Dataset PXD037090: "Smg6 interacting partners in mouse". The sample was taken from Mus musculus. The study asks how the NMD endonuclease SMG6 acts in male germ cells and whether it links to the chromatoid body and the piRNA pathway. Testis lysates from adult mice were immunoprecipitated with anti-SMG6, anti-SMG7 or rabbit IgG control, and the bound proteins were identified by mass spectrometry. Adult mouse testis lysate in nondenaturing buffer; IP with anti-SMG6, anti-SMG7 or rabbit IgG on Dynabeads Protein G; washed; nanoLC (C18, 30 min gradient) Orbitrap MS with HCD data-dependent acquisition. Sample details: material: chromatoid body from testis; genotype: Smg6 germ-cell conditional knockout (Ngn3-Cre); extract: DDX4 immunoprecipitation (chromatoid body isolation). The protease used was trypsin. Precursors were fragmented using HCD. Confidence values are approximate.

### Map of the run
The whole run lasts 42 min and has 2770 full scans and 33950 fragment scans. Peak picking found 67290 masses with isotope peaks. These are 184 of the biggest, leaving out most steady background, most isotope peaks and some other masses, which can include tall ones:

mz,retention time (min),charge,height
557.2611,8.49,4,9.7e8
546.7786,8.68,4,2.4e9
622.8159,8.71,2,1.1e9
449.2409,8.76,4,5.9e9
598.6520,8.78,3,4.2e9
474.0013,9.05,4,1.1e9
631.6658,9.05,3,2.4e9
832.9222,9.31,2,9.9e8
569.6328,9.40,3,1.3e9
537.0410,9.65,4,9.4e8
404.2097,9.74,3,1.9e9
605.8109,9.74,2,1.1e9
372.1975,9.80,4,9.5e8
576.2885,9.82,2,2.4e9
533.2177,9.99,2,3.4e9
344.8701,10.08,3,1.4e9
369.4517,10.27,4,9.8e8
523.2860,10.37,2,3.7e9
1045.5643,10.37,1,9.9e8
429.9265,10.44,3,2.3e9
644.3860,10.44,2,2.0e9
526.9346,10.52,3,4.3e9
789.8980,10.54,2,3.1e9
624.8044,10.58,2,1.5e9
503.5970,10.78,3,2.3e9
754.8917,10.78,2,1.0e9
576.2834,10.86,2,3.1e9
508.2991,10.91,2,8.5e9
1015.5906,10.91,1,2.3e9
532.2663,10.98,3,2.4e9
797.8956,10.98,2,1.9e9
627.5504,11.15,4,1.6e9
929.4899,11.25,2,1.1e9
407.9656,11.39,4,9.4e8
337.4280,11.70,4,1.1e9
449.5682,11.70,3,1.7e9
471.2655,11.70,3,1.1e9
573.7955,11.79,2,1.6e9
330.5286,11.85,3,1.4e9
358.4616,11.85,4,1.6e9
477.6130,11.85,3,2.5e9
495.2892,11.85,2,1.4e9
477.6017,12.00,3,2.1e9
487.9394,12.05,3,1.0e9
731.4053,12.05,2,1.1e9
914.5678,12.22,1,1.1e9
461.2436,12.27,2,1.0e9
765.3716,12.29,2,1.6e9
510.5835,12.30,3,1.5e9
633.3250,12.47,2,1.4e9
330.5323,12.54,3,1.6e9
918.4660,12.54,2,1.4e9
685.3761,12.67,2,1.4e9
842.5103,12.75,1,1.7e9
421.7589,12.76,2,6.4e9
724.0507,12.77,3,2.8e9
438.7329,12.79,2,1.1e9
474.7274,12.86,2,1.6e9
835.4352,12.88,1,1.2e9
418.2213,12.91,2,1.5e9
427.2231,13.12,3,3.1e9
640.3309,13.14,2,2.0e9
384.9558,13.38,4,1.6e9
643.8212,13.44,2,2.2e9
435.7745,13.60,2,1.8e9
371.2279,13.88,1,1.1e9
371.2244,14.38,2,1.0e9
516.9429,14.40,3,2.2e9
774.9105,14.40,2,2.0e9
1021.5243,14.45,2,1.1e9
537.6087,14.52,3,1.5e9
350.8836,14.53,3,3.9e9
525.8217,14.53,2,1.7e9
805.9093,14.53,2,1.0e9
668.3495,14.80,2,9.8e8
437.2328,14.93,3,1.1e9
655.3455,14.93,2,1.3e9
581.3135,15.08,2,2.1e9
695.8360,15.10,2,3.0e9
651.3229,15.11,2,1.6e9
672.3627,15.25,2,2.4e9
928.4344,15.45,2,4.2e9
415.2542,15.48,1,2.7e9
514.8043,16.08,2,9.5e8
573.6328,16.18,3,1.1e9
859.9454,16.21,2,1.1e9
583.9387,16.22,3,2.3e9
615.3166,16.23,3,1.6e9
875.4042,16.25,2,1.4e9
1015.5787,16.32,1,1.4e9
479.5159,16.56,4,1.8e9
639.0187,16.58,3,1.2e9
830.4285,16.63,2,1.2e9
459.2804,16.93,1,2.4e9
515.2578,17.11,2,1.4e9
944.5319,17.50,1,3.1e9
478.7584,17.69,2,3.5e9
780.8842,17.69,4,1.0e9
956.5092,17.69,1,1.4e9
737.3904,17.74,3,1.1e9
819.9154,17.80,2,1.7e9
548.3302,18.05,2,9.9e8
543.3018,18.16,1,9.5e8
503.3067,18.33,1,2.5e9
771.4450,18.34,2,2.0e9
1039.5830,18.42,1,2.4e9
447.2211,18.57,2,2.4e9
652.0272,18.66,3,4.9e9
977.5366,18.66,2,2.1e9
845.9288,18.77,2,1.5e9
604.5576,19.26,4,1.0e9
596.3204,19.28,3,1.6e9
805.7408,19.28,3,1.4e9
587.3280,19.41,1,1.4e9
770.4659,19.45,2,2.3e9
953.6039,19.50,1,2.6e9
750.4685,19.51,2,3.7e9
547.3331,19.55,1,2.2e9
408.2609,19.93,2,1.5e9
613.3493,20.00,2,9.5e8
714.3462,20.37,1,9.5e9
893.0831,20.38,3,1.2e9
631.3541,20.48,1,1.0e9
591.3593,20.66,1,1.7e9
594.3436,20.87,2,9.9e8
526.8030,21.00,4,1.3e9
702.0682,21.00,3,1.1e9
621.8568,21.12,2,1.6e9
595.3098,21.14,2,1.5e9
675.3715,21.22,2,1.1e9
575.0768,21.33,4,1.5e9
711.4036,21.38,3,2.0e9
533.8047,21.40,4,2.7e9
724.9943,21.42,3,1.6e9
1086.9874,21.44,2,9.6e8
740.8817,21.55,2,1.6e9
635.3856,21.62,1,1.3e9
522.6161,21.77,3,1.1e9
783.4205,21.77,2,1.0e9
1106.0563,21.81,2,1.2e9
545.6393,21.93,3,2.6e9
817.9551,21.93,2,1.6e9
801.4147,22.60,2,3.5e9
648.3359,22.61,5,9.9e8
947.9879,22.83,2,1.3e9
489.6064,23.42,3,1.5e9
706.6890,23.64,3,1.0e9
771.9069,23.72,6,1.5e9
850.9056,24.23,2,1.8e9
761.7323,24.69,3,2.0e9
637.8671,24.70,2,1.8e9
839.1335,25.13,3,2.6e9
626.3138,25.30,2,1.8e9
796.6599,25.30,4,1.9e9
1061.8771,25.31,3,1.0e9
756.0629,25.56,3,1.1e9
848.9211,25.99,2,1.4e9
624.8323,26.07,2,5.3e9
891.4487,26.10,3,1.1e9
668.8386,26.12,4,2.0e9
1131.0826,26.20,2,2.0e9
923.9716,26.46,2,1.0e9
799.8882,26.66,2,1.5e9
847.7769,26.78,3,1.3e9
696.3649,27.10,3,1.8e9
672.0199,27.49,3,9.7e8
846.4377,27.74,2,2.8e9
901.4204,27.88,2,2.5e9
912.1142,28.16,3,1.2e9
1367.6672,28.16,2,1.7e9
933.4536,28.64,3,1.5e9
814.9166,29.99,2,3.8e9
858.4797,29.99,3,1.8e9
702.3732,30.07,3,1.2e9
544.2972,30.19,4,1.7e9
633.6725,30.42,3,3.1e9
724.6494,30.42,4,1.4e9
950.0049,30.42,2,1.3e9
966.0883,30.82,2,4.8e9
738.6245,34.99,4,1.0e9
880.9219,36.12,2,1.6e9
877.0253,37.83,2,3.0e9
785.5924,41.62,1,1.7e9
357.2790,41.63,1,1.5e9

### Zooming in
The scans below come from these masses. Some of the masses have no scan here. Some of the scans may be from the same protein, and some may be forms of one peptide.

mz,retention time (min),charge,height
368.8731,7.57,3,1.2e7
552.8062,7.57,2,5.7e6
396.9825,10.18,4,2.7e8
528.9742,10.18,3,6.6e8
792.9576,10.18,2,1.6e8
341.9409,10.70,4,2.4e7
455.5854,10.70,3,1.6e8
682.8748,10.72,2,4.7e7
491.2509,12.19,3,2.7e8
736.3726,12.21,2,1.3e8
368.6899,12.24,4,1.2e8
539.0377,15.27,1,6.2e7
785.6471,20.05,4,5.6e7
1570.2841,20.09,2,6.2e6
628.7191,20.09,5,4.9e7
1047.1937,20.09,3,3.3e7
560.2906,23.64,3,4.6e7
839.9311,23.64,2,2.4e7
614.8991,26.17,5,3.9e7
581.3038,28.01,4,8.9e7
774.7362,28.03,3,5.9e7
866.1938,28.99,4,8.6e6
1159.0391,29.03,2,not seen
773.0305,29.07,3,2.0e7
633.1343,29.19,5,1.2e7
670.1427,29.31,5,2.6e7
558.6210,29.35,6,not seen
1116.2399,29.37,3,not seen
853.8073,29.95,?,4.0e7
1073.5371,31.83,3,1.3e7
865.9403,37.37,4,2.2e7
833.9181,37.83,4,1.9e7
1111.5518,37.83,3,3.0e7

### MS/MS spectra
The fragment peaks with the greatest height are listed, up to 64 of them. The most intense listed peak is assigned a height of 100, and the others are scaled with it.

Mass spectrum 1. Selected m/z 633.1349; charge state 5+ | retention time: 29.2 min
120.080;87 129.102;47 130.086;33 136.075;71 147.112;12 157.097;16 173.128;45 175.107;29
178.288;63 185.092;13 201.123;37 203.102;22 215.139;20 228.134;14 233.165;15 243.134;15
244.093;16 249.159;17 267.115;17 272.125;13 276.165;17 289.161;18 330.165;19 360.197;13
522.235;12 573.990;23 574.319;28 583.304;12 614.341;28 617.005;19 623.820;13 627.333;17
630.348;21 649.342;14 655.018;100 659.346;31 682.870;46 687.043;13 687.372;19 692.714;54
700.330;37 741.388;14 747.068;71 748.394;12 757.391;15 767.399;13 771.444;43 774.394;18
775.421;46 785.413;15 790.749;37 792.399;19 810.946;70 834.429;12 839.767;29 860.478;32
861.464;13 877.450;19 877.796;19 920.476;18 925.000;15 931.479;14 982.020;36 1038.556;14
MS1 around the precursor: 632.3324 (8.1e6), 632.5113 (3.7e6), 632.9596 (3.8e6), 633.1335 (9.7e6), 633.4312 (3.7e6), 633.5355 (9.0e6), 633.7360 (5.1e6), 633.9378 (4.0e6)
Candidates, best first:
- TTSLELFMYLNEVAGKHGVGRIDIVENR	0.99
Peaks accounted for: {"120.080": "immonium F", "129.102": "internal GV-CO", "136.075": "immonium Y", "157.097": "internal GV", "173.128": "internal SL-CO", "175.107": "a2", "185.092": "b2-H2O", "201.123": "internal SL", "203.102": "b2", "215.139": "internal LE-CO", "228.134": "internal LN", "243.134": "internal LE", "244.093": "internal NE", "272.125": "b3-H2O", "289.161": "y2", "330.165": "internal SLE", "522.235": "internal MYLN", "573.990": "y16³⁺", "574.319": "y16³⁺ isotope", "614.341": "y11²⁺", "617.005": "y17³⁺", "627.333": "b6-H2O", "630.348": "y5", "655.018": "y18³⁺", "682.870": "y12²⁺", "692.714": "y19³⁺", "747.068": "y20³⁺", "774.394": "b7-H2O", "775.421": "y14²⁺", "790.749": "y21³⁺", "792.399": "b7", "810.946": "y15²⁺", "839.767": "y22³⁺", "860.478": "y16²⁺", "920.476": "y24³⁺", "925.000": "y17²⁺", "982.020": "y18²⁺", "1038.556": "y19²⁺"}

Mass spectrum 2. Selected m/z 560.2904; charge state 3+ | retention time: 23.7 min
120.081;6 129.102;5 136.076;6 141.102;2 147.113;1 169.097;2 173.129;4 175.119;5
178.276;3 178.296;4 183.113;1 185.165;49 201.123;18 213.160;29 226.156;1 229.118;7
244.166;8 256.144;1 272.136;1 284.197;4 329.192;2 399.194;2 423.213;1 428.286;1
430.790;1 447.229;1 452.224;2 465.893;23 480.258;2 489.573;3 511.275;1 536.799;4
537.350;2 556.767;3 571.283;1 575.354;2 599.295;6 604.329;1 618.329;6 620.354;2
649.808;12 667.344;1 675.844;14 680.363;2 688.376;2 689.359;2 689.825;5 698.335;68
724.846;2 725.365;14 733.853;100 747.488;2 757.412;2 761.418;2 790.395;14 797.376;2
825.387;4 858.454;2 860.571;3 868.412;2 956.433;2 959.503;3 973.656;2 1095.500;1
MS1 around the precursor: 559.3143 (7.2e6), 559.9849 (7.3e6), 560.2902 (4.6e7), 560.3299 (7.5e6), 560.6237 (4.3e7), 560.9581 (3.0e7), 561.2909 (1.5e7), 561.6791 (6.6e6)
Candidates, best first:
- VIAPWRMPEFYNR	0.99
Peaks accounted for: {"120.081": "immonium F", "136.076": "immonium Y", "141.102": "internal AP-CO", "169.097": "internal AP", "175.119": "y1", "185.165": "a2", "213.160": "b2", "272.136": "y2-NH3", "284.197": "b3", "452.224": "y3", "465.893": "y10³⁺", "489.573": "y11³⁺", "511.275": "internal APWR", "556.767": "y8²⁺", "571.283": "internal PWRM", "599.295": "y4", "649.808": "y9²⁺", "689.825": "y10-NH3²⁺", "698.335": "y10²⁺", "724.846": "y11-H2O²⁺", "733.853": "y11²⁺", "790.395": "y12²⁺", "797.376": "internal PWRMPE", "825.387": "y6", "956.433": "y7", "1095.500": "y8-NH3"}
Likely also present: IRPVAPLLIPHKANIDSSIGEFAIPK, 5+, precursor 560.13. Ions: y1 147.113, y2 244.166, y4 428.286, b5 537.350, y5 575.354, b7 747.488, y7 761.418, b8 860.571, b9 973.656

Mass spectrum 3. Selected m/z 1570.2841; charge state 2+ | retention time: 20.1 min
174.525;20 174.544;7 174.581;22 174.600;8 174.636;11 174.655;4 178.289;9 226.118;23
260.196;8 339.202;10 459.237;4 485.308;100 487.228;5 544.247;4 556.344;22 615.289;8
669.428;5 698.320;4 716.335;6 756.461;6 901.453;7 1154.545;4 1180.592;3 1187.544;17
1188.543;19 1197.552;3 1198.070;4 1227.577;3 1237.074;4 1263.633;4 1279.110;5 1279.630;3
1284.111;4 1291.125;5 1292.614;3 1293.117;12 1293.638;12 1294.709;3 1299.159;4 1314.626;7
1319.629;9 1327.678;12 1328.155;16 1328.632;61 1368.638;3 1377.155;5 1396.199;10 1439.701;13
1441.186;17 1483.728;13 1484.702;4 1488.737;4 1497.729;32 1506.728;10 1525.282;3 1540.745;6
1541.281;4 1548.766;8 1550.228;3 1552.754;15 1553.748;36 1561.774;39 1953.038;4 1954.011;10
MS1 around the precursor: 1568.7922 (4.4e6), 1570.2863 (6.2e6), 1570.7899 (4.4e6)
Candidates, best first:
- YVSHGATGKGNDQVRFELTC[+57.0215]YSLAPQIK	0.90
Peaks accounted for: {"226.118": "internal PQ", "260.196": "y2", "339.202": "internal PQI", "459.237": "a4", "485.308": "y4", "487.228": "b4", "544.247": "b5", "556.344": "y5", "615.289": "b6", "669.428": "y6", "698.320": "b7-H2O", "716.335": "b7", "756.461": "y7", "901.453": "b9", "1180.592": "y10", "1187.544": "b12", "1188.543": "b12 isotope", "1284.111": "b23-NH3²⁺", "1292.614": "b23²⁺", "1319.629": "b24-NH3²⁺", "1488.737": "y27²⁺", "1552.754": "b15-H2O", "1553.748": "b15-NH3", "1561.774": "precursor-NH3²⁺", "1953.038": "y16"}

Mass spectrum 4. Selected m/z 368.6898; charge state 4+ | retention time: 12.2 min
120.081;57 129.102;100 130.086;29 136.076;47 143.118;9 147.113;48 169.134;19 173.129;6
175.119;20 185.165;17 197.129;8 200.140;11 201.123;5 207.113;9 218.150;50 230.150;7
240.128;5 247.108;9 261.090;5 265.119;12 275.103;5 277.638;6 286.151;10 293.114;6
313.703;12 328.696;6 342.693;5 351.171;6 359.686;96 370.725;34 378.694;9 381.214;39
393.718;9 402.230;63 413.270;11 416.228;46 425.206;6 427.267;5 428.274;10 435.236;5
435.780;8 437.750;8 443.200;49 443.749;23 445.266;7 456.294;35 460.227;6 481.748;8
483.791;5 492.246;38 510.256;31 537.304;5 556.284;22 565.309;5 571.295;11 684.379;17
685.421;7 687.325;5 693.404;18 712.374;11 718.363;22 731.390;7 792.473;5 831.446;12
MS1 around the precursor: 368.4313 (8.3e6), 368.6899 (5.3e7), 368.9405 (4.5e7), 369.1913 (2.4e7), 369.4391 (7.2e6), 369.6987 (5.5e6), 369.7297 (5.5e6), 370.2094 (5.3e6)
Candidates, best first:
- FKGRNDLMEYAK	0.99
Peaks accounted for: {"120.081": "immonium F", "129.102": "y1-H2O", "130.086": "y1-NH3", "136.076": "immonium Y", "147.113": "y1", "200.140": "y2-H2O", "201.123": "y2-NH3", "218.150": "y2", "240.128": "b6³⁺", "261.090": "internal ME", "265.119": "internal EY-CO", "275.103": "internal EY-H2O", "293.114": "internal EY", "351.171": "b6-NH3²⁺", "359.686": "b6²⁺", "381.214": "y3", "416.228": "b7²⁺", "443.200": "internal GRND", "481.748": "b8²⁺", "492.246": "y4-H2O", "510.256": "y4", "718.363": "b6", "831.446": "b7"}

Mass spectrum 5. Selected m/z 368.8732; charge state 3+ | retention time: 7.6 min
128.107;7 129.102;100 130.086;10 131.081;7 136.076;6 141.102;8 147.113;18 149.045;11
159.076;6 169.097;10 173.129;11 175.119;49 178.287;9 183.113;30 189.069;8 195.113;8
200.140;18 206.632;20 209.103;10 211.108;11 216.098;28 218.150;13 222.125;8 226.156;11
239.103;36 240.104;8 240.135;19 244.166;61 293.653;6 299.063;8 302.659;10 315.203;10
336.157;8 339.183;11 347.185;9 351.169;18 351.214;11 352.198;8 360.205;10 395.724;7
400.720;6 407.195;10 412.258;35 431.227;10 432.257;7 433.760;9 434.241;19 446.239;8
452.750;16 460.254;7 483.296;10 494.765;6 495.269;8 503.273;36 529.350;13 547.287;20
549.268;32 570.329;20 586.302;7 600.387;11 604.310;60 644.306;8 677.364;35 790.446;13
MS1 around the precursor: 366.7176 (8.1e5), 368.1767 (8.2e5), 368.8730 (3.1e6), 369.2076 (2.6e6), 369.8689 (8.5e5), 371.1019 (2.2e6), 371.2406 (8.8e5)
Candidates, best first:
- VTNIKDGTTR	0.99
Peaks accounted for: {"173.129": "a2", "175.119": "y1", "183.113": "b2-H2O", "339.183": "y6²⁺", "395.724": "y7²⁺", "434.241": "y4", "452.750": "y8²⁺", "494.765": "y9-NH3²⁺", "503.273": "y9²⁺", "549.268": "y5", "677.364": "y6", "790.446": "y7"}

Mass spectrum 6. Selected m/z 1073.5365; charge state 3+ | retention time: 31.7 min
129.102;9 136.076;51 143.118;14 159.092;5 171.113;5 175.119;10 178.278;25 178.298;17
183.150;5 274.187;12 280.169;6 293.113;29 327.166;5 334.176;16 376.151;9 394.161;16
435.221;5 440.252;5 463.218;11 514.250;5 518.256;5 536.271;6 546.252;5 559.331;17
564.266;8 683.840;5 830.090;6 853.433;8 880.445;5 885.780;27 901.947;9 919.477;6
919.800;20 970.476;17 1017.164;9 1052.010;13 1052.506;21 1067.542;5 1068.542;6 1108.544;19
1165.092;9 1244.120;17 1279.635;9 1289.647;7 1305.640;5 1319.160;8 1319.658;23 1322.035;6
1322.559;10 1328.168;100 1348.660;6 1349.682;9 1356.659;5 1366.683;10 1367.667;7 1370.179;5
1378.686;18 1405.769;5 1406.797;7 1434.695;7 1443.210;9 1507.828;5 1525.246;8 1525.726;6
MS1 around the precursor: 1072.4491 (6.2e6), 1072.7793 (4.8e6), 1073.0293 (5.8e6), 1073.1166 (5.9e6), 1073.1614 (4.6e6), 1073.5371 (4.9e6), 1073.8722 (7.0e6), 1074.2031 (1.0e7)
Candidates, best first:
- GIYETPAGTILYHAHLDIEAFTMDREVR	0.99
Peaks accounted for: {"136.076": "immonium Y", "143.118": "a2", "171.113": "b2", "175.119": "y1", "274.187": "y2", "280.169": "y4²⁺", "293.113": "internal YE", "327.166": "internal TPAG", "334.176": "b3", "376.151": "internal YET-H2O", "394.161": "internal YET", "435.221": "a4", "440.252": "internal PAGTI", "463.218": "b4", "518.256": "y8-H2O²⁺", "536.271": "a5", "546.252": "b5-H2O", "559.331": "y4", "564.266": "b5", "683.840": "y11²⁺", "901.947": "y15²⁺", "970.476": "y16²⁺", "1052.010": "y17²⁺", "1052.506": "y17²⁺ isotope", "1067.542": "precursor-H2O³⁺", "1108.544": "y18²⁺", "1165.092": "y19²⁺", "1244.120": "y21²⁺", "1319.160": "y23-H2O²⁺", "1319.658": "y23-NH3²⁺", "1328.168": "y23²⁺", "1348.660": "y11-H2O", "1366.683": "y11", "1370.179": "y24-NH3²⁺", "1378.686": "y24²⁺", "1434.695": "y25-NH3²⁺", "1443.210": "y25²⁺"}

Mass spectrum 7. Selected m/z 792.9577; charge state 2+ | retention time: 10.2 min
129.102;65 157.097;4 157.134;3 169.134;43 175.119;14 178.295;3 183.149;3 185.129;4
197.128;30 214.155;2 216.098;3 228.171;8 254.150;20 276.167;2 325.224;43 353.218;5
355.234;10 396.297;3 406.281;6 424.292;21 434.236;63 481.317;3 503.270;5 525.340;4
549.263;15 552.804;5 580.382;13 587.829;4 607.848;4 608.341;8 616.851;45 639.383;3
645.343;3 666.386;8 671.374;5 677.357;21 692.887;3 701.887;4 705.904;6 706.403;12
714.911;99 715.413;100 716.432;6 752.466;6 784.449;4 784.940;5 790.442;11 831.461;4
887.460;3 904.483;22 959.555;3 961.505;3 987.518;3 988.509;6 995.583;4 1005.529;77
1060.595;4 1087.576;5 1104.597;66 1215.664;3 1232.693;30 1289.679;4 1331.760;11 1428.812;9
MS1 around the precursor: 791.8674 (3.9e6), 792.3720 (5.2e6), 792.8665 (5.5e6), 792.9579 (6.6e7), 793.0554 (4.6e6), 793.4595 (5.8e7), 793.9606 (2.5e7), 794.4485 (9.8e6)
Against scan 5, this peptide measures about 480.30 Da heavier. Recurring here: that scan's y1, y4, y5, y6, y7 and y9²⁺.
Candidates, best first:
- GVPVKVTNIKDGTTR	0.99
Peaks accounted for: {"129.102": "a2", "157.097": "b2", "169.134": "internal VP-CO", "175.119": "y1", "197.128": "internal VP", "216.098": "internal TN", "228.171": "internal VK", "254.150": "b3", "276.167": "y2", "325.224": "a4", "353.218": "b4", "424.292": "internal VPVK", "434.236": "y4", "481.317": "b5", "503.270": "y9²⁺", "525.340": "internal PVKVT", "549.263": "y5", "552.804": "y10²⁺", "580.382": "b6", "607.848": "y11-H2O²⁺", "608.341": "y11-NH3²⁺", "616.851": "y11²⁺", "639.383": "internal PVKVTN", "666.386": "y12²⁺", "677.357": "y6", "705.904": "b14²⁺", "706.403": "y13-NH3²⁺", "714.911": "y13²⁺", "715.413": "y13²⁺ isotope", "784.449": "precursor-NH3²⁺", "790.442": "y7", "887.460": "y8-NH3", "904.483": "y8", "987.518": "y9-H2O", "988.509": "y9-NH3", "1005.529": "y9", "1087.576": "y10-NH3", "1104.597": "y10", "1215.664": "y11-NH3", "1232.693": "y11", "1331.760": "y12", "1428.812": "y13"}

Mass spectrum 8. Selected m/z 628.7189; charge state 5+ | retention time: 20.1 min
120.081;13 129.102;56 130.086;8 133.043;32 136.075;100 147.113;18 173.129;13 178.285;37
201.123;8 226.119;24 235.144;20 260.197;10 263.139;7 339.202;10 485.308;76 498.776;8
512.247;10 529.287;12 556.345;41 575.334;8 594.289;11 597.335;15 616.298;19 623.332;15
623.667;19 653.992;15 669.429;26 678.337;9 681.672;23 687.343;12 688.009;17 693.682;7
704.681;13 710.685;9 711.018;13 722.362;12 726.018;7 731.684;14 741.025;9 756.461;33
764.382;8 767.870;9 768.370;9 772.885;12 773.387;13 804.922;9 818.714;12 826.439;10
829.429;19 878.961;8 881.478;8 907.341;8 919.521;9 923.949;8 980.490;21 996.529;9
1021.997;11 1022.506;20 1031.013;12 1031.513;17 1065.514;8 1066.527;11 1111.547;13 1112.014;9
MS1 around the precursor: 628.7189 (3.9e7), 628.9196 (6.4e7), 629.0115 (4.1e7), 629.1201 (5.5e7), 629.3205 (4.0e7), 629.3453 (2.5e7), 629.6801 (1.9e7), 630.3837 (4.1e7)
Same neutral mass as scan 3, at another charge and at about the same time. Shared peaks include that scan's y2, y4, y5, y6 and y7.
Candidates, best first:
- YVSHGATGKGNDQVRFELTC[+57.0215]YSLAPQIK	0.90
Peaks accounted for: {"120.081": "immonium F", "129.102": "y1-H2O", "130.086": "y1-NH3", "133.043": "immonium C(cam)", "136.075": "immonium Y", "147.113": "y1", "173.129": "internal SL-CO", "201.123": "internal SL", "226.119": "internal PQ", "235.144": "a2", "260.197": "y2", "263.139": "b2", "339.202": "internal PQI", "485.308": "y4", "556.345": "y5", "616.298": "b17³⁺", "653.992": "b18³⁺", "669.429": "y6", "741.025": "b20³⁺", "756.461": "y7", "919.521": "y8", "923.949": "b17²⁺", "980.490": "b18²⁺", "1021.997": "b19-H2O²⁺", "1022.506": "b19-NH3²⁺", "1031.013": "b19²⁺", "1031.513": "b19²⁺ isotope", "1111.547": "y19-NH3²⁺"}

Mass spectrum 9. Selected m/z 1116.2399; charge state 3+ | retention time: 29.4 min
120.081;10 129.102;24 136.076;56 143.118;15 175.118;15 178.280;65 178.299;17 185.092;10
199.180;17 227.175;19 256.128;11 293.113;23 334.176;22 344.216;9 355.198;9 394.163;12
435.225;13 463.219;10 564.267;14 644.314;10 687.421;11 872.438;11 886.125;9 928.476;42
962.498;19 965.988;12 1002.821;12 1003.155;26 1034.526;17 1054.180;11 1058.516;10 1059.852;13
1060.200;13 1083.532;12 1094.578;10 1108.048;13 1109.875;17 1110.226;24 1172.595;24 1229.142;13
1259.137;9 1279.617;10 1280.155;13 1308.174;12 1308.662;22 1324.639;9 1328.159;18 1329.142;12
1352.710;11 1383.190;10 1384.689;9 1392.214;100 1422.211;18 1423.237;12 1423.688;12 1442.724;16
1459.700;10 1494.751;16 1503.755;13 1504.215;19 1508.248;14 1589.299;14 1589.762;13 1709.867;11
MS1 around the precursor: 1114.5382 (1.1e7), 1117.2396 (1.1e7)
Relative to scan 6, the neutral mass is about 128.11 Da heavier. The peaks in common include that scan's b3, b4 and b5. Shifted by that mass, divided by the ion's charge: scan 6's y4²⁺ to 344.216 (y5²⁺ here), y15²⁺ to 965.988 (y16²⁺ here), y18²⁺ to 1172.595 (y19²⁺ here), y19²⁺ to 1229.142 (y20²⁺ here), y21²⁺ to 1308.174 (y22²⁺ here).
Candidates, best first:
- GIYETPAGTILYHAHLDIEAFTMDREVRK	0.90
Peaks accounted for: {"120.081": "immonium F", "129.102": "y1-H2O", "136.076": "immonium Y", "143.118": "a2", "334.176": "b3", "344.216": "y5²⁺", "394.163": "internal YET", "435.225": "a4", "463.219": "b4", "564.267": "b5", "687.421": "y5", "965.988": "y16²⁺", "1034.526": "y8", "1083.532": "b20²⁺", "1110.226": "precursor-H2O³⁺", "1172.595": "y19²⁺", "1229.142": "y20²⁺", "1308.174": "y22²⁺", "1383.190": "y24-H2O²⁺", "1392.214": "y24²⁺", "1442.724": "y25²⁺", "1494.751": "y12"}

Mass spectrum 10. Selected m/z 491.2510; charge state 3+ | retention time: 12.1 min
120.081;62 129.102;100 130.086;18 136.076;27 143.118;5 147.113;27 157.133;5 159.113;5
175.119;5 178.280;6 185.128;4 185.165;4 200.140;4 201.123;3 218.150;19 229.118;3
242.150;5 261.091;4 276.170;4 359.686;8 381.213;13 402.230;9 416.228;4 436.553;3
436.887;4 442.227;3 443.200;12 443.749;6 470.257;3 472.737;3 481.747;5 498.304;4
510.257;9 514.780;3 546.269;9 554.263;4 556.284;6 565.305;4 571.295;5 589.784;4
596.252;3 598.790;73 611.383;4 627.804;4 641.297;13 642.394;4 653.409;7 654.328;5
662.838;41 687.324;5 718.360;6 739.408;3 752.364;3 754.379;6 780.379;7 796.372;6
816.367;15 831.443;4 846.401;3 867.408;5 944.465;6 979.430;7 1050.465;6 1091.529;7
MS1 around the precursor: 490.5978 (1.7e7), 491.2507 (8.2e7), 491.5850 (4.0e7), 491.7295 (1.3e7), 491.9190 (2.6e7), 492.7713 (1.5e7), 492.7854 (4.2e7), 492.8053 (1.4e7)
The same neutral mass as scan 4, at another charge and at about the same time. Shared peaks include scan 4's b6²⁺, b7, b7²⁺, b8²⁺, y1, y2, y3 and y4.
Candidates, best first:
- FKGRNDLMEYAK	0.99
Peaks accounted for: {"120.081": "immonium F", "129.102": "y1-H2O", "130.086": "y1-NH3", "136.076": "immonium Y", "147.113": "y1", "200.140": "y2-H2O", "201.123": "y2-NH3", "218.150": "y2", "229.118": "internal DL", "261.091": "internal ME", "276.170": "b2", "359.686": "b6²⁺", "381.213": "y3", "416.228": "b7²⁺", "442.227": "y11³⁺", "443.200": "internal GRND", "481.747": "b8²⁺", "510.257": "y4", "546.269": "b9²⁺", "589.784": "y10-H2O²⁺", "598.790": "y10²⁺", "627.804": "b10²⁺", "641.297": "y5", "654.328": "y11-NH3²⁺", "662.838": "y11²⁺", "718.360": "b6", "754.379": "y6", "831.443": "b7", "1091.529": "b9"}

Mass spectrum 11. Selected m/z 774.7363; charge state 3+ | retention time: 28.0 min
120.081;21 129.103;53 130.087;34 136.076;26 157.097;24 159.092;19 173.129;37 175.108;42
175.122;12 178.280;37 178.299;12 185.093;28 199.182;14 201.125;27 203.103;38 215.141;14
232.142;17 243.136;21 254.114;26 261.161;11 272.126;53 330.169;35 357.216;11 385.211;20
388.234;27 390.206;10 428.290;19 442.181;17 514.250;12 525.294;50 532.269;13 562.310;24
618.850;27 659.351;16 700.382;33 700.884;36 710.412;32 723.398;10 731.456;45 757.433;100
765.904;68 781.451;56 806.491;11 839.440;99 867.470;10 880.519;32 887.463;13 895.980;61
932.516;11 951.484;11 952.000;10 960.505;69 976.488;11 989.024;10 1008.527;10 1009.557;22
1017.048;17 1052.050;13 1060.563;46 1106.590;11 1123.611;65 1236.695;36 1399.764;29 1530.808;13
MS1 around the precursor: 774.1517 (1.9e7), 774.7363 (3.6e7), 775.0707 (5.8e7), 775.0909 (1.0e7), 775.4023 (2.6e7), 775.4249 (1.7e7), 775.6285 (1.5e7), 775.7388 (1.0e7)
Candidates, best first:
- TTSLELFMYLNEVAGKHGVGR	0.99
Peaks accounted for: {"120.081": "immonium F", "129.103": "internal GV-CO", "136.076": "immonium Y", "157.097": "internal GV", "173.129": "internal SL-CO", "175.108": "a2", "175.122": "y1", "185.093": "b2-H2O", "201.125": "internal SL", "203.103": "b2", "215.141": "internal LE-CO", "232.142": "y2", "243.136": "internal LE", "261.161": "internal LF", "272.126": "b3-H2O", "330.169": "internal SLE", "385.211": "b4-H2O", "388.234": "y4", "390.206": "internal ELF", "442.181": "internal FMY", "514.250": "b5-H2O", "525.294": "y5", "532.269": "b5", "562.310": "y11²⁺", "618.850": "y12²⁺", "700.382": "y13²⁺", "700.884": "y13²⁺ isotope", "710.412": "y7", "765.904": "y14²⁺", "781.451": "y8", "839.440": "y15²⁺", "880.519": "y9", "887.463": "y16-NH3²⁺", "895.980": "y16²⁺", "952.000": "y17-NH3²⁺", "960.505": "y17²⁺", "1008.527": "y18-NH3²⁺", "1009.557": "y10", "1017.048": "y18²⁺", "1052.050": "y19-NH3²⁺", "1060.563": "y19²⁺", "1106.590": "y11-NH3", "1123.611": "y11", "1236.695": "y12", "1399.764": "y13", "1530.808": "y14"}

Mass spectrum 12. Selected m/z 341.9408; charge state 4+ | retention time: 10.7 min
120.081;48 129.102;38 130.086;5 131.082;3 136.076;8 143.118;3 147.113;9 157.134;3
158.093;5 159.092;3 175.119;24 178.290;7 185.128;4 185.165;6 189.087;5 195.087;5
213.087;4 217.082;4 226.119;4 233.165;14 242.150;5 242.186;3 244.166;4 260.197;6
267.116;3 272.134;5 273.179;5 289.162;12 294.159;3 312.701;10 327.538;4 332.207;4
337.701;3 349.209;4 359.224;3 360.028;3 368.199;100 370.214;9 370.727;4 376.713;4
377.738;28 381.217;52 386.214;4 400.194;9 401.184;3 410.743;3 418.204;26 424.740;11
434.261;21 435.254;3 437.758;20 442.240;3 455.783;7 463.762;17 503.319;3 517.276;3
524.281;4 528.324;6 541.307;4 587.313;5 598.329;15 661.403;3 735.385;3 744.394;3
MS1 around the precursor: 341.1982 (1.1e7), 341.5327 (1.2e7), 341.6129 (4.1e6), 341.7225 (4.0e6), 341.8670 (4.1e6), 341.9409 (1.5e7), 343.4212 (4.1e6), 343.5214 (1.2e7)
Candidates, best first:
- HGVGRIDIVENR	0.99
Peaks accounted for: {"158.093": "y1-NH3", "175.119": "y1", "195.087": "b2", "272.134": "y2-NH3", "289.162": "y2", "294.159": "b3", "368.199": "b7²⁺", "400.194": "y3-H2O", "418.204": "y3", "424.740": "b8²⁺", "442.240": "internal GRID", "517.276": "y4", "735.385": "b7"}

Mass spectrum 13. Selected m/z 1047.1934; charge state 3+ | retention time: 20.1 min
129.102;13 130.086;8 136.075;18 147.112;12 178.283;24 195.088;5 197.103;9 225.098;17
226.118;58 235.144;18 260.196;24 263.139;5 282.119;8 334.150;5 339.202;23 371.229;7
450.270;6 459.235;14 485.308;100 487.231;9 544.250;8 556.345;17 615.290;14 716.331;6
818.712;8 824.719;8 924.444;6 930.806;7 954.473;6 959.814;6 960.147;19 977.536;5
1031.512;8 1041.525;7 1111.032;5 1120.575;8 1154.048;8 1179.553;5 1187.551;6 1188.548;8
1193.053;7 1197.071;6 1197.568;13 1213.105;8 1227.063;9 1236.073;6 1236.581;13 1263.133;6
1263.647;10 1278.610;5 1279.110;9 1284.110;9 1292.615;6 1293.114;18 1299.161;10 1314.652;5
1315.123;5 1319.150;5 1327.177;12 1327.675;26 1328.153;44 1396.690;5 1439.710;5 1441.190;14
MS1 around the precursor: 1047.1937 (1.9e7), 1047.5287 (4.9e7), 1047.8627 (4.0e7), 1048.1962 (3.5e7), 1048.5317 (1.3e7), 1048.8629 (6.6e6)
The same neutral mass as scan 8, at another charge and at about the same time. Shared peaks include scan 8's b2, y1, y2, y4 and y5.
Candidates, best first:
- YVSHGATGKGNDQVRFELTC[+57.0215]YSLAPQIK	0.90
Peaks accounted for: {"129.102": "y1-H2O", "130.086": "y1-NH3", "136.075": "immonium Y", "147.112": "y1", "195.088": "internal HG", "197.103": "internal SH-CO", "225.098": "internal SH", "226.118": "internal PQ", "235.144": "a2", "260.196": "y2", "263.139": "b2", "282.119": "internal SHG", "339.202": "internal PQI", "371.229": "y3-NH3", "459.235": "a4", "485.308": "y4", "487.231": "b4", "544.250": "b5", "556.345": "y5", "615.290": "b6", "716.331": "b7", "930.806": "y25³⁺", "959.814": "y26³⁺", "960.147": "y26³⁺ isotope", "1041.525": "precursor-NH3³⁺", "1111.032": "b20²⁺", "1187.551": "b12", "1188.548": "b12 isotope", "1227.063": "b22-H2O²⁺", "1236.073": "b22²⁺", "1236.581": "b22²⁺ isotope", "1263.133": "y22²⁺", "1284.110": "b23-NH3²⁺", "1292.615": "b23²⁺", "1293.114": "b23²⁺ isotope", "1327.177": "y24²⁺", "1327.675": "y24²⁺ isotope"}

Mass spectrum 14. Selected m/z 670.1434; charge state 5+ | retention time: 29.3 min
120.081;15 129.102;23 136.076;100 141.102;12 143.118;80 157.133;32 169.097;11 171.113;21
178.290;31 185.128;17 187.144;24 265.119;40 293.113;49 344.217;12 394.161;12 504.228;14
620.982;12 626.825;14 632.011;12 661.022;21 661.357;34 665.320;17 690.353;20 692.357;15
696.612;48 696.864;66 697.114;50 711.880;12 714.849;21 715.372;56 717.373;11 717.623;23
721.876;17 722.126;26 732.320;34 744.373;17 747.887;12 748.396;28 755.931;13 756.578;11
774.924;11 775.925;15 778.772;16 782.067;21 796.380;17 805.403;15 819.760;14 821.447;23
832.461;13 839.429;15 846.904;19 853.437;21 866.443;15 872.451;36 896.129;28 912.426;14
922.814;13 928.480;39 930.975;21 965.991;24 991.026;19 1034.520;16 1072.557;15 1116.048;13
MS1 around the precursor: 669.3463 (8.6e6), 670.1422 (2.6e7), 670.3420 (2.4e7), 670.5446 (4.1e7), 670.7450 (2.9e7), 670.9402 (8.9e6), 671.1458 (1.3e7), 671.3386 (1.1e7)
Against scan 6, the neutral mass is about 128.09 Da heavier. The peaks in common include that scan's b2. Moved by the same mass, divided by the ion's charge: that scan's y4²⁺ to 344.217 (y5²⁺ here), y11²⁺ to 747.887 (y12²⁺ here), y15²⁺ to 965.991 (y16²⁺ here), y16²⁺ to 1034.520 (y17²⁺ here), y17²⁺ to 1116.048 (y18²⁺ here).
Candidates, best first:
- GIYETPAGTILYHAHLDIEAFTMDREVRK	0.99
Peaks accounted for: {"120.081": "immonium F", "129.102": "y1-H2O", "136.076": "immonium Y", "143.118": "a2", "171.113": "b2", "344.217": "y5²⁺", "394.161": "internal YET", "626.825": "y10²⁺", "744.373": "b14²⁺", "747.887": "y12²⁺", "782.067": "y19³⁺", "805.403": "y13²⁺", "819.760": "y20³⁺", "853.437": "y21³⁺", "872.451": "y22³⁺", "896.129": "y23³⁺", "928.480": "y24³⁺", "965.991": "y16²⁺", "1034.520": "y17²⁺", "1116.048": "y18²⁺"}

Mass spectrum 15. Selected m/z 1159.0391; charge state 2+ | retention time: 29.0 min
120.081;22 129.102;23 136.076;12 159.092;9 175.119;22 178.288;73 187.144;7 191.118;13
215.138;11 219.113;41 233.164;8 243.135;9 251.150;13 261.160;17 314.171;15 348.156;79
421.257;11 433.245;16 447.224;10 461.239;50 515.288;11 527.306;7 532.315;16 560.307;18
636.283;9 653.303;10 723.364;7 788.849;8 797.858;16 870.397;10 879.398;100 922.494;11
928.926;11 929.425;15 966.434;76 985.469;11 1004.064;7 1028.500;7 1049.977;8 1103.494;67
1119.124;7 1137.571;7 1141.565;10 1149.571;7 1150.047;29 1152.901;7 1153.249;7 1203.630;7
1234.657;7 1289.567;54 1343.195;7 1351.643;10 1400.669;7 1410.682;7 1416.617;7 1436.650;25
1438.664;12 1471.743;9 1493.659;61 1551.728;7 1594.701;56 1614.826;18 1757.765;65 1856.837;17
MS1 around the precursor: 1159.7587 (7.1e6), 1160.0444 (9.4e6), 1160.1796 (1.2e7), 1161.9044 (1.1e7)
Candidates, best first:
- FAELVYTGFWHSPECEFVR	0.99
Peaks accounted for: {"120.081": "immonium F", "136.076": "immonium Y", "159.092": "immonium W", "175.119": "y1", "191.118": "a2", "215.138": "internal EL-CO", "219.113": "b2", "243.135": "internal EL", "314.171": "internal AEL", "348.156": "b3", "421.257": "y3", "433.245": "a4", "461.239": "b4", "532.315": "a5", "560.307": "b5", "636.283": "y5-NH3", "653.303": "y5", "723.364": "b6", "788.849": "y13-H2O²⁺", "797.858": "y13²⁺", "870.397": "y14-H2O²⁺", "879.398": "y7", "928.926": "y15²⁺", "929.425": "y15²⁺ isotope", "966.434": "y8", "985.469": "y16²⁺", "1028.500": "b9", "1049.977": "y17²⁺", "1103.494": "y9", "1150.047": "precursor-H2O²⁺", "1289.567": "y10", "1351.643": "b11", "1410.682": "a12", "1436.650": "y11", "1438.664": "b12", "1493.659": "y12", "1594.701": "y13", "1757.765": "y14", "1856.837": "y15"}

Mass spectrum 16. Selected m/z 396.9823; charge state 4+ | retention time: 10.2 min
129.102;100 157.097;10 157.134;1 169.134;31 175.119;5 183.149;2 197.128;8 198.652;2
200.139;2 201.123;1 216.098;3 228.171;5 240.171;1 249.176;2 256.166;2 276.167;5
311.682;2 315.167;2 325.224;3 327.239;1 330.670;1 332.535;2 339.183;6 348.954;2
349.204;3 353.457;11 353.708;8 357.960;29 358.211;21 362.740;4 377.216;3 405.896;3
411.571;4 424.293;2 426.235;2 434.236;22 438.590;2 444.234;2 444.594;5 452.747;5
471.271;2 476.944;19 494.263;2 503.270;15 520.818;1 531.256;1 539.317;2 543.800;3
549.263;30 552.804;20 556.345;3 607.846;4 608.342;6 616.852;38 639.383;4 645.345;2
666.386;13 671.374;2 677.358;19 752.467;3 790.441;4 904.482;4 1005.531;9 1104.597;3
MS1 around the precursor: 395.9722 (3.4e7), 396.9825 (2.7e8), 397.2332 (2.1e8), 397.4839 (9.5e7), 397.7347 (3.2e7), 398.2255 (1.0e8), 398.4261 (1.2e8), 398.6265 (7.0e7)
Same neutral mass as scan 7, at another charge and at about the same time. Shared peaks include that scan's y7, y8, y9, y9²⁺, y10, y10²⁺, y11²⁺ and y12²⁺.
Candidates, best first:
- GVPVKVTNIKDGTTR	0.99
Peaks accounted for: {"129.102": "a2", "157.097": "b2", "169.134": "internal VP-CO", "175.119": "y1", "197.128": "internal VP", "201.123": "internal VT", "216.098": "internal TN", "228.171": "internal VK", "276.167": "y2", "315.167": "internal VTN", "325.224": "internal PVK", "327.239": "internal VKV", "330.670": "y6-NH3²⁺", "339.183": "y6²⁺", "357.960": "y13⁴⁺", "358.211": "y13⁴⁺ isotope", "377.216": "y3", "411.571": "y11³⁺", "424.293": "internal VPVK", "434.236": "y4", "444.234": "y8-NH3²⁺", "444.594": "y12³⁺", "452.747": "y8²⁺", "476.944": "y13³⁺", "494.263": "y9-H2O²⁺", "503.270": "y9²⁺", "531.256": "y5-H2O", "543.800": "y10-H2O²⁺", "549.263": "y5", "552.804": "y10²⁺", "607.846": "y11-H2O²⁺", "608.342": "y11-NH3²⁺", "616.852": "y11²⁺", "639.383": "internal PVKVTN", "666.386": "y12²⁺", "677.358": "y6", "790.441": "y7", "904.482": "y8", "1005.531": "y9", "1104.597": "y10"}

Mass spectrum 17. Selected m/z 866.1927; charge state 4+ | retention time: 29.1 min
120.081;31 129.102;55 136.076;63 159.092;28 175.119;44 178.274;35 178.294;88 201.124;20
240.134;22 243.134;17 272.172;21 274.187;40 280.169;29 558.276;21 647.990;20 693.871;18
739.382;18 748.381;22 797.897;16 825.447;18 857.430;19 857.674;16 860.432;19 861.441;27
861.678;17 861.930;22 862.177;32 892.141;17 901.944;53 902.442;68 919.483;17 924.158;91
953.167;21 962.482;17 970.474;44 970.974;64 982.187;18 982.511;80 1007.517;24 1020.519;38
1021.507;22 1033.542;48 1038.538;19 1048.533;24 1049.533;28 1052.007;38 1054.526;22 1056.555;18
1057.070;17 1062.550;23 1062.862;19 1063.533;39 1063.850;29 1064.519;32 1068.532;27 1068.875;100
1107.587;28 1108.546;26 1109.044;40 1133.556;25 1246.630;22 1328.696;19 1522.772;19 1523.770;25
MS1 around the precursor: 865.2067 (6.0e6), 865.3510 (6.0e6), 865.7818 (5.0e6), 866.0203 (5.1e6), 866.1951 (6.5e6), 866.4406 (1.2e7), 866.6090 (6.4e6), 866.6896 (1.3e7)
Compared with scan 6, the neutral mass is about 243.15 Da heavier. The peaks in common include that scan's y1, y2, y4²⁺, y15²⁺, y16²⁺, y17²⁺ and y18²⁺.
Candidates, best first:
- SRGIYETPAGTILYHAHLDIEAFTMDREVR	0.90
Peaks accounted for: {"120.081": "immonium F", "136.076": "immonium Y", "175.119": "y1", "274.187": "y2", "280.169": "y4²⁺", "558.276": "b11-H2O²⁺", "797.897": "y13²⁺", "857.430": "b16-NH3²⁺", "861.678": "precursor-H2O⁴⁺", "861.930": "precursor-NH3⁴⁺", "862.177": "precursor-NH3⁴⁺ isotope", "901.944": "y15²⁺", "902.442": "y15²⁺ isotope", "962.482": "y25³⁺", "970.474": "y16²⁺", "970.974": "y16²⁺ isotope", "982.511": "b18-NH3²⁺", "1020.519": "b27³⁺", "1048.533": "b19²⁺", "1052.007": "y17²⁺", "1054.526": "y27³⁺", "1063.533": "b28³⁺", "1108.546": "y18²⁺", "1109.044": "y18²⁺ isotope", "1133.556": "b11", "1246.630": "b12", "1522.772": "b14", "1523.770": "b14 isotope"}

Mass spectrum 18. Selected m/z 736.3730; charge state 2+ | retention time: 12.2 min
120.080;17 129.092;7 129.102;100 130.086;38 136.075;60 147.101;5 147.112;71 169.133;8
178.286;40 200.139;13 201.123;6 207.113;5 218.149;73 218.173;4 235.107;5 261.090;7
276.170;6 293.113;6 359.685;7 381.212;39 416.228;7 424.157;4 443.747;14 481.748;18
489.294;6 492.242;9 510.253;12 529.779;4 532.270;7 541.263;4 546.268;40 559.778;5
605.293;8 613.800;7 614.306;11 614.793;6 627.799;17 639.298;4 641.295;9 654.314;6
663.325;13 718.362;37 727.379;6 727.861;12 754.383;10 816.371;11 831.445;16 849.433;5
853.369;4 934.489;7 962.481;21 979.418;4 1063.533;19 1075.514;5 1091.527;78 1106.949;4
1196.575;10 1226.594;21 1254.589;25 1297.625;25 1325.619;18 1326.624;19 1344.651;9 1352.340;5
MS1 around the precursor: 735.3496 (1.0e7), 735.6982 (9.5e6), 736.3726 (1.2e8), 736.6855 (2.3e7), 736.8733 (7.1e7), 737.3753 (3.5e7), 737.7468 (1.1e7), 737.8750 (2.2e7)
The same neutral mass as scan 10, at another charge and at about the same time. The peaks in common include scan 10's b9²⁺, b10²⁺, y1, y2, y3, y4, y5 and y6.
Candidates, best first:
- FKGRNDLMEYAK	0.99
Peaks accounted for: {"120.080": "immonium F", "129.102": "y1-H2O", "130.086": "y1-NH3", "136.075": "immonium Y", "147.112": "y1", "200.139": "y2-H2O", "201.123": "y2-NH3", "207.113": "internal YA-CO", "218.149": "y2", "235.107": "internal YA", "261.090": "internal ME", "276.170": "b2", "293.113": "internal EY", "359.685": "b6²⁺", "381.212": "y3", "416.228": "b7²⁺", "481.748": "b8²⁺", "489.294": "b4", "492.242": "y4-H2O", "510.253": "y4", "546.268": "b9²⁺", "627.799": "b10²⁺", "641.295": "y5", "654.314": "b11-H2O²⁺", "663.325": "b11²⁺", "718.362": "b6", "727.861": "precursor-NH3²⁺", "754.383": "y6", "831.445": "b7", "934.489": "a8", "962.481": "b8", "1063.533": "a9", "1091.527": "b9", "1196.575": "y10", "1226.594": "a10", "1254.589": "b10", "1297.625": "a11", "1325.619": "b11", "1326.624": "b11 isotope"}

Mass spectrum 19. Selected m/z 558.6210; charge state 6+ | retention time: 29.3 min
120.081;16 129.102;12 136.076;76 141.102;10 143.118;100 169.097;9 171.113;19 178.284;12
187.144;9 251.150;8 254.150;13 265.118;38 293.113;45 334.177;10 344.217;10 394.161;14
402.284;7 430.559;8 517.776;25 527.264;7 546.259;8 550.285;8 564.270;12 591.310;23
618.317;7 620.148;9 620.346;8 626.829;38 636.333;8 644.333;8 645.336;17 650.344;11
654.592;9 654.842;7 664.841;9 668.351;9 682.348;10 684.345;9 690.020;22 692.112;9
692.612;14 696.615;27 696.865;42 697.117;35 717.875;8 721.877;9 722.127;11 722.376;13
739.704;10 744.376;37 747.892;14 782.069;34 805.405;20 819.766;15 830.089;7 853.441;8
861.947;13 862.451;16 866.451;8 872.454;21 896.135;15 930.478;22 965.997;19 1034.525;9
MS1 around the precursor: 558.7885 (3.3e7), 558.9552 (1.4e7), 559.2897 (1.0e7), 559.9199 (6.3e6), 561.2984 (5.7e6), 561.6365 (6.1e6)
The same neutral mass as scan 14, at another charge and at about the same time. Shared peaks include scan 14's y12²⁺, y13²⁺, y16²⁺, y19³⁺, y20³⁺, y21³⁺, y22³⁺ and y23³⁺.
Candidates, best first:
- GIYETPAGTILYHAHLDIEAFTMDREVRK	0.99
Peaks accounted for: {"120.081": "immonium F", "129.102": "y1-H2O", "136.076": "immonium Y", "141.102": "internal PA-CO", "143.118": "a2", "169.097": "internal PA", "171.113": "b2", "251.150": "internal HL", "265.118": "internal YE-CO", "293.113": "internal YE", "334.177": "b3", "344.217": "y5²⁺", "394.161": "internal YET", "402.284": "y3", "517.776": "y8²⁺", "546.259": "b5-H2O", "564.270": "b5", "591.310": "y9²⁺", "618.317": "b17³⁺", "626.829": "y10²⁺", "644.333": "y16³⁺", "682.348": "y11-H2O²⁺", "690.020": "y17³⁺", "744.376": "b14²⁺", "747.892": "y12²⁺", "782.069": "y19³⁺", "805.405": "y13²⁺", "819.766": "y20³⁺", "853.441": "y21³⁺", "861.947": "y14²⁺", "862.451": "y14²⁺ isotope", "872.454": "y22³⁺", "896.135": "y23³⁺", "930.478": "y15²⁺", "965.997": "y16²⁺"}

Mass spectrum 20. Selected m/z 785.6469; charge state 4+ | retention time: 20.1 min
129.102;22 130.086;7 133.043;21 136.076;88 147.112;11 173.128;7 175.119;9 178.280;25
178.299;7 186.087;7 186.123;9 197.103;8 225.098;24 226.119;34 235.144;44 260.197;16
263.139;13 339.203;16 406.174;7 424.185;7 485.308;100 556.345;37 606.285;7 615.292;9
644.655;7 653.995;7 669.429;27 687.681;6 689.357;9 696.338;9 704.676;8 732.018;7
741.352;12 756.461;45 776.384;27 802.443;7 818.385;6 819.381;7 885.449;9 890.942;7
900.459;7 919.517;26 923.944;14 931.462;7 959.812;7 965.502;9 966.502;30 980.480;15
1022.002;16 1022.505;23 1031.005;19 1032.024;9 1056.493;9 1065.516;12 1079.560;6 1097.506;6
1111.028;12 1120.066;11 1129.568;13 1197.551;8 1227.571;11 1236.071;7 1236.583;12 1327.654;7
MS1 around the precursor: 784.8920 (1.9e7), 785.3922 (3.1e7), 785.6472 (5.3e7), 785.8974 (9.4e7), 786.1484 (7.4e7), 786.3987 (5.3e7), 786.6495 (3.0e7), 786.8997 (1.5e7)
Same neutral mass as scan 13, in a different charge state and at about the same time. Shared peaks include that scan's b6, b20²⁺, b22²⁺, y1, y2, y4, y5 and y26³⁺.
Candidates, best first:
- YVSHGATGKGNDQVRFELTC[+57.0215]YSLAPQIK	0.90
Peaks accounted for: {"129.102": "y1-H2O", "130.086": "y1-NH3", "133.043": "immonium C(cam)", "136.076": "immonium Y", "147.112": "y1", "186.123": "internal GK", "197.103": "internal SH-CO", "225.098": "internal SH", "226.119": "internal PQ", "235.144": "a2", "260.197": "y2", "263.139": "b2", "339.203": "internal PQI", "485.308": "y4", "556.345": "y5", "615.292": "b6", "653.995": "b18³⁺", "669.429": "y6", "687.681": "b19³⁺", "756.461": "y7", "776.384": "y13-H2O²⁺", "919.517": "y8", "923.944": "b17²⁺", "959.812": "y26³⁺", "980.480": "b18²⁺", "1022.002": "b19-H2O²⁺", "1022.505": "b19-NH3²⁺", "1031.005": "b19²⁺", "1079.560": "y9", "1111.028": "b20²⁺", "1120.066": "y19²⁺", "1227.571": "b22-NH3²⁺", "1236.071": "b22²⁺", "1236.583": "b22²⁺ isotope"}

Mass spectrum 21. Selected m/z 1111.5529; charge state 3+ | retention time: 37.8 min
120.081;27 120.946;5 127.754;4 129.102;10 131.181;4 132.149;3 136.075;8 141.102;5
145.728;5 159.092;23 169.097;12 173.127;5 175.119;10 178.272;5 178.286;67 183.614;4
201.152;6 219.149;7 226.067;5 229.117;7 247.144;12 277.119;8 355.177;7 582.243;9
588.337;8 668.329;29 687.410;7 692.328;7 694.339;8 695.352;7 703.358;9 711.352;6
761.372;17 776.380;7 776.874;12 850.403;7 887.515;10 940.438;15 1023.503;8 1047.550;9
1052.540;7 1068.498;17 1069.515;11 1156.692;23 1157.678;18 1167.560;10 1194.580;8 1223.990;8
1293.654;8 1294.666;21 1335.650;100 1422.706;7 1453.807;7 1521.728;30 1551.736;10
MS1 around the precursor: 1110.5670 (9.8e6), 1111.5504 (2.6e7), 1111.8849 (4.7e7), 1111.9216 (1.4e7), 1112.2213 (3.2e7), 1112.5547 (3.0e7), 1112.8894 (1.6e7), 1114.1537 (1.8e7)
Candidates, best first:
- VFIEDVSKEFVEEFIWPAVQSSALYEDR	0.99
Peaks accounted for: {"120.081": "immonium F", "136.075": "immonium Y", "141.102": "internal PA-CO", "159.092": "immonium W", "169.097": "internal PA", "175.119": "y1", "219.149": "a2", "229.117": "internal VE", "247.144": "b2", "277.119": "internal EF", "355.177": "internal WPA", "582.243": "y4", "668.329": "y12²⁺", "703.358": "b6", "761.372": "y13²⁺", "776.380": "b13²⁺", "940.438": "y8", "1047.550": "b9", "1068.498": "y9", "1167.560": "y10", "1194.580": "b10", "1293.654": "b11", "1335.650": "y12", "1422.706": "b12", "1521.728": "y13", "1551.736": "b13"}

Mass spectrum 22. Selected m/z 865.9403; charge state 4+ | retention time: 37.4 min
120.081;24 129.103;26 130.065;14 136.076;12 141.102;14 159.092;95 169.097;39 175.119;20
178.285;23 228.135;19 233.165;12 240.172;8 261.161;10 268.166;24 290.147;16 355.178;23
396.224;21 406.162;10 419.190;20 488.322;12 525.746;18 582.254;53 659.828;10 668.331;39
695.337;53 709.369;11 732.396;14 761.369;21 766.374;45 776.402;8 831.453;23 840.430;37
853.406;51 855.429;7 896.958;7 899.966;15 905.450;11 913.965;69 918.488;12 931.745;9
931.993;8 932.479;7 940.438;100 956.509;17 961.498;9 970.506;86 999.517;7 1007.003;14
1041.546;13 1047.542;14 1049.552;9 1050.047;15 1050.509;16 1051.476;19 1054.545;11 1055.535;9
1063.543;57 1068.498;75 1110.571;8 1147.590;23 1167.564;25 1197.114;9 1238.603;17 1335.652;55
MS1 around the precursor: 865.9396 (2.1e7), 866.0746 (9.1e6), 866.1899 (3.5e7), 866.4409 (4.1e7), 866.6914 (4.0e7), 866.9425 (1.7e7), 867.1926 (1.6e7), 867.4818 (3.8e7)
Against scan 21, the neutral mass is about 128.10 Da heavier. The peaks in common include scan 21's y1, y4, y8, y9, y10, y12, y12²⁺ and y13²⁺. Shifted by that mass, divided by the ion's charge: scan 21's b13²⁺ to 840.430 (b14²⁺ here).
Candidates, best first:
- KVFIEDVSKEFVEEFIWPAVQSSALYEDR	0.99
Peaks accounted for: {"120.081": "immonium F", "136.076": "immonium Y", "141.102": "internal PA-CO", "159.092": "immonium W", "169.097": "internal PA", "175.119": "y1", "228.135": "internal VQ", "233.165": "internal FI-CO", "261.161": "internal FI", "268.166": "internal PAV", "290.147": "y2", "355.178": "internal WPA", "396.224": "internal PAVQ", "406.162": "internal EEF", "419.190": "y3", "488.322": "b4", "525.746": "y9-H2O²⁺", "582.254": "y4", "668.331": "y12²⁺", "695.337": "y5", "709.369": "b17³⁺", "732.396": "b6", "761.369": "y13²⁺", "766.374": "y6", "840.430": "b14²⁺", "853.406": "y7", "905.450": "b15-NH3²⁺", "913.965": "b15²⁺", "918.488": "b8", "940.438": "y8", "961.498": "b16-H2O²⁺", "970.506": "b16²⁺", "1051.476": "y9-NH3", "1054.545": "b17-H2O²⁺", "1063.543": "b17²⁺", "1068.498": "y9", "1147.590": "b19²⁺", "1167.564": "y10", "1238.603": "y11", "1335.652": "y12"}

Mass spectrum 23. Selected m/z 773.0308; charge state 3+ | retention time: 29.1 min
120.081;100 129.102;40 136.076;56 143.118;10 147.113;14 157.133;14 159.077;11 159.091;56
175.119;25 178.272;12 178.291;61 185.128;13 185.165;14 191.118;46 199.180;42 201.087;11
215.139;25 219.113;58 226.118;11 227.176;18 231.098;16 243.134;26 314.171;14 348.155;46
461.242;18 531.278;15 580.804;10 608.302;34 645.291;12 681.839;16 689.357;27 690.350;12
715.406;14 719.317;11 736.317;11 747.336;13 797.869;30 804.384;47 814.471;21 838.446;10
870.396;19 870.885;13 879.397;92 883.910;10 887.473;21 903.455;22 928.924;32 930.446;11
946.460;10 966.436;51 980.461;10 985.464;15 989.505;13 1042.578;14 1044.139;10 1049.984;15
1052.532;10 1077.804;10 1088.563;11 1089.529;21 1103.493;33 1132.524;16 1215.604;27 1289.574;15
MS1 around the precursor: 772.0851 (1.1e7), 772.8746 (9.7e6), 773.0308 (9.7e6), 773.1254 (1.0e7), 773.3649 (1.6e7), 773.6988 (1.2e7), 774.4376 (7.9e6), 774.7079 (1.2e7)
Same neutral mass as scan 15, at another charge and at about the same time. Shared peaks include that scan's y1, y7, y8, y9, y10, y15²⁺, y16²⁺ and y17²⁺.
Candidates, best first:
- FAELVYTGFWHSPECEFVR	0.99
Peaks accounted for: {"120.081": "immonium F", "136.076": "immonium Y", "159.077": "internal TG", "159.091": "immonium W", "175.119": "y1", "191.118": "a2", "201.087": "internal AE", "215.139": "internal EL-CO", "219.113": "b2", "243.134": "internal EL", "314.171": "internal AEL", "348.155": "b3", "461.242": "b4", "645.291": "y10²⁺", "747.336": "y12²⁺", "870.885": "y14-NH3²⁺", "879.397": "y7", "928.924": "y15²⁺", "966.436": "y8", "985.464": "y16²⁺", "1049.984": "y17²⁺", "1103.493": "y9", "1289.574": "y10"}

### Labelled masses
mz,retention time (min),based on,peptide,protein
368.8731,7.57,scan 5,VTNIKDGTTR,Ass1
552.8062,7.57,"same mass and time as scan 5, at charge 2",VTNIKDGTTR,Ass1
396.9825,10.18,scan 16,GVPVKVTNIKDGTTR,Ass1
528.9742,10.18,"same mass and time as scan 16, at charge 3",GVPVKVTNIKDGTTR,Ass1
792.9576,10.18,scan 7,GVPVKVTNIKDGTTR,Ass1
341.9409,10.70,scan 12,HGVGRIDIVENR,Ass1
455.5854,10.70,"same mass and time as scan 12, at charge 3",HGVGRIDIVENR,Ass1
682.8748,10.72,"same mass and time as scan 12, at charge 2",HGVGRIDIVENR,Ass1
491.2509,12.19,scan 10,FKGRNDLMEYAK,Ass1
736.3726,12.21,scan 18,FKGRNDLMEYAK,Ass1
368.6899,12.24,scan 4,FKGRNDLMEYAK,Ass1
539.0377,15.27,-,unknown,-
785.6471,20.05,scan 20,YVSHGATGKGNDQVRFELTC[+57.0215]YSLAPQIK,Ass1
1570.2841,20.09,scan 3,YVSHGATGKGNDQVRFELTC[+57.0215]YSLAPQIK,Ass1
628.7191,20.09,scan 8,YVSHGATGKGNDQVRFELTC[+57.0215]YSLAPQIK,Ass1
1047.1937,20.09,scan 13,YVSHGATGKGNDQVRFELTC[+57.0215]YSLAPQIK,Ass1
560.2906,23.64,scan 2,VIAPWRMPEFYNR,Ass1
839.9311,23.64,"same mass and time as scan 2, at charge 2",VIAPWRMPEFYNR,Ass1
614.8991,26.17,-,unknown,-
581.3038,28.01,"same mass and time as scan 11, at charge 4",TTSLELFMYLNEVAGKHGVGR,Ass1
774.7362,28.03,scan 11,TTSLELFMYLNEVAGKHGVGR,Ass1
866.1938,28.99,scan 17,SRGIYETPAGTILYHAHLDIEAFTMDREVR,Ass1
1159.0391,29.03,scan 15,FAELVYTGFWHSPECEFVR,Ass1
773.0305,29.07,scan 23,FAELVYTGFWHSPECEFVR,Ass1
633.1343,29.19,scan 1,TTSLELFMYLNEVAGKHGVGRIDIVENR,Ass1
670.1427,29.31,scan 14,GIYETPAGTILYHAHLDIEAFTMDREVRK,Ass1
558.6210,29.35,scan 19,GIYETPAGTILYHAHLDIEAFTMDREVRK,Ass1
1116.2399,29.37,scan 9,GIYETPAGTILYHAHLDIEAFTMDREVRK,Ass1
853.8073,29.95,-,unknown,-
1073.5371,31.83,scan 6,GIYETPAGTILYHAHLDIEAFTMDREVR,Ass1
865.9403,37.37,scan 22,KVFIEDVSKEFVEEFIWPAVQSSALYEDR,Ass1
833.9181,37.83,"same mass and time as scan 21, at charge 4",VFIEDVSKEFVEEFIWPAVQSSALYEDR,Ass1
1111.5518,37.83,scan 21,VFIEDVSKEFVEEFIWPAVQSSALYEDR,Ass1

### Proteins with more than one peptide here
- Scans 1, 2, 3, 4, 5, 6, 7, 8, 9, 10, 11, 12, 13, 14, 15, 16, 17, 18, 19, 20, 21, 22 and 23: 14 peptides of Argininosuccinate synthase (Ass1, P16460). These scans cover residues 58-86, 113-165, 230-272, 278-308 and 317-335 of its 412 residues.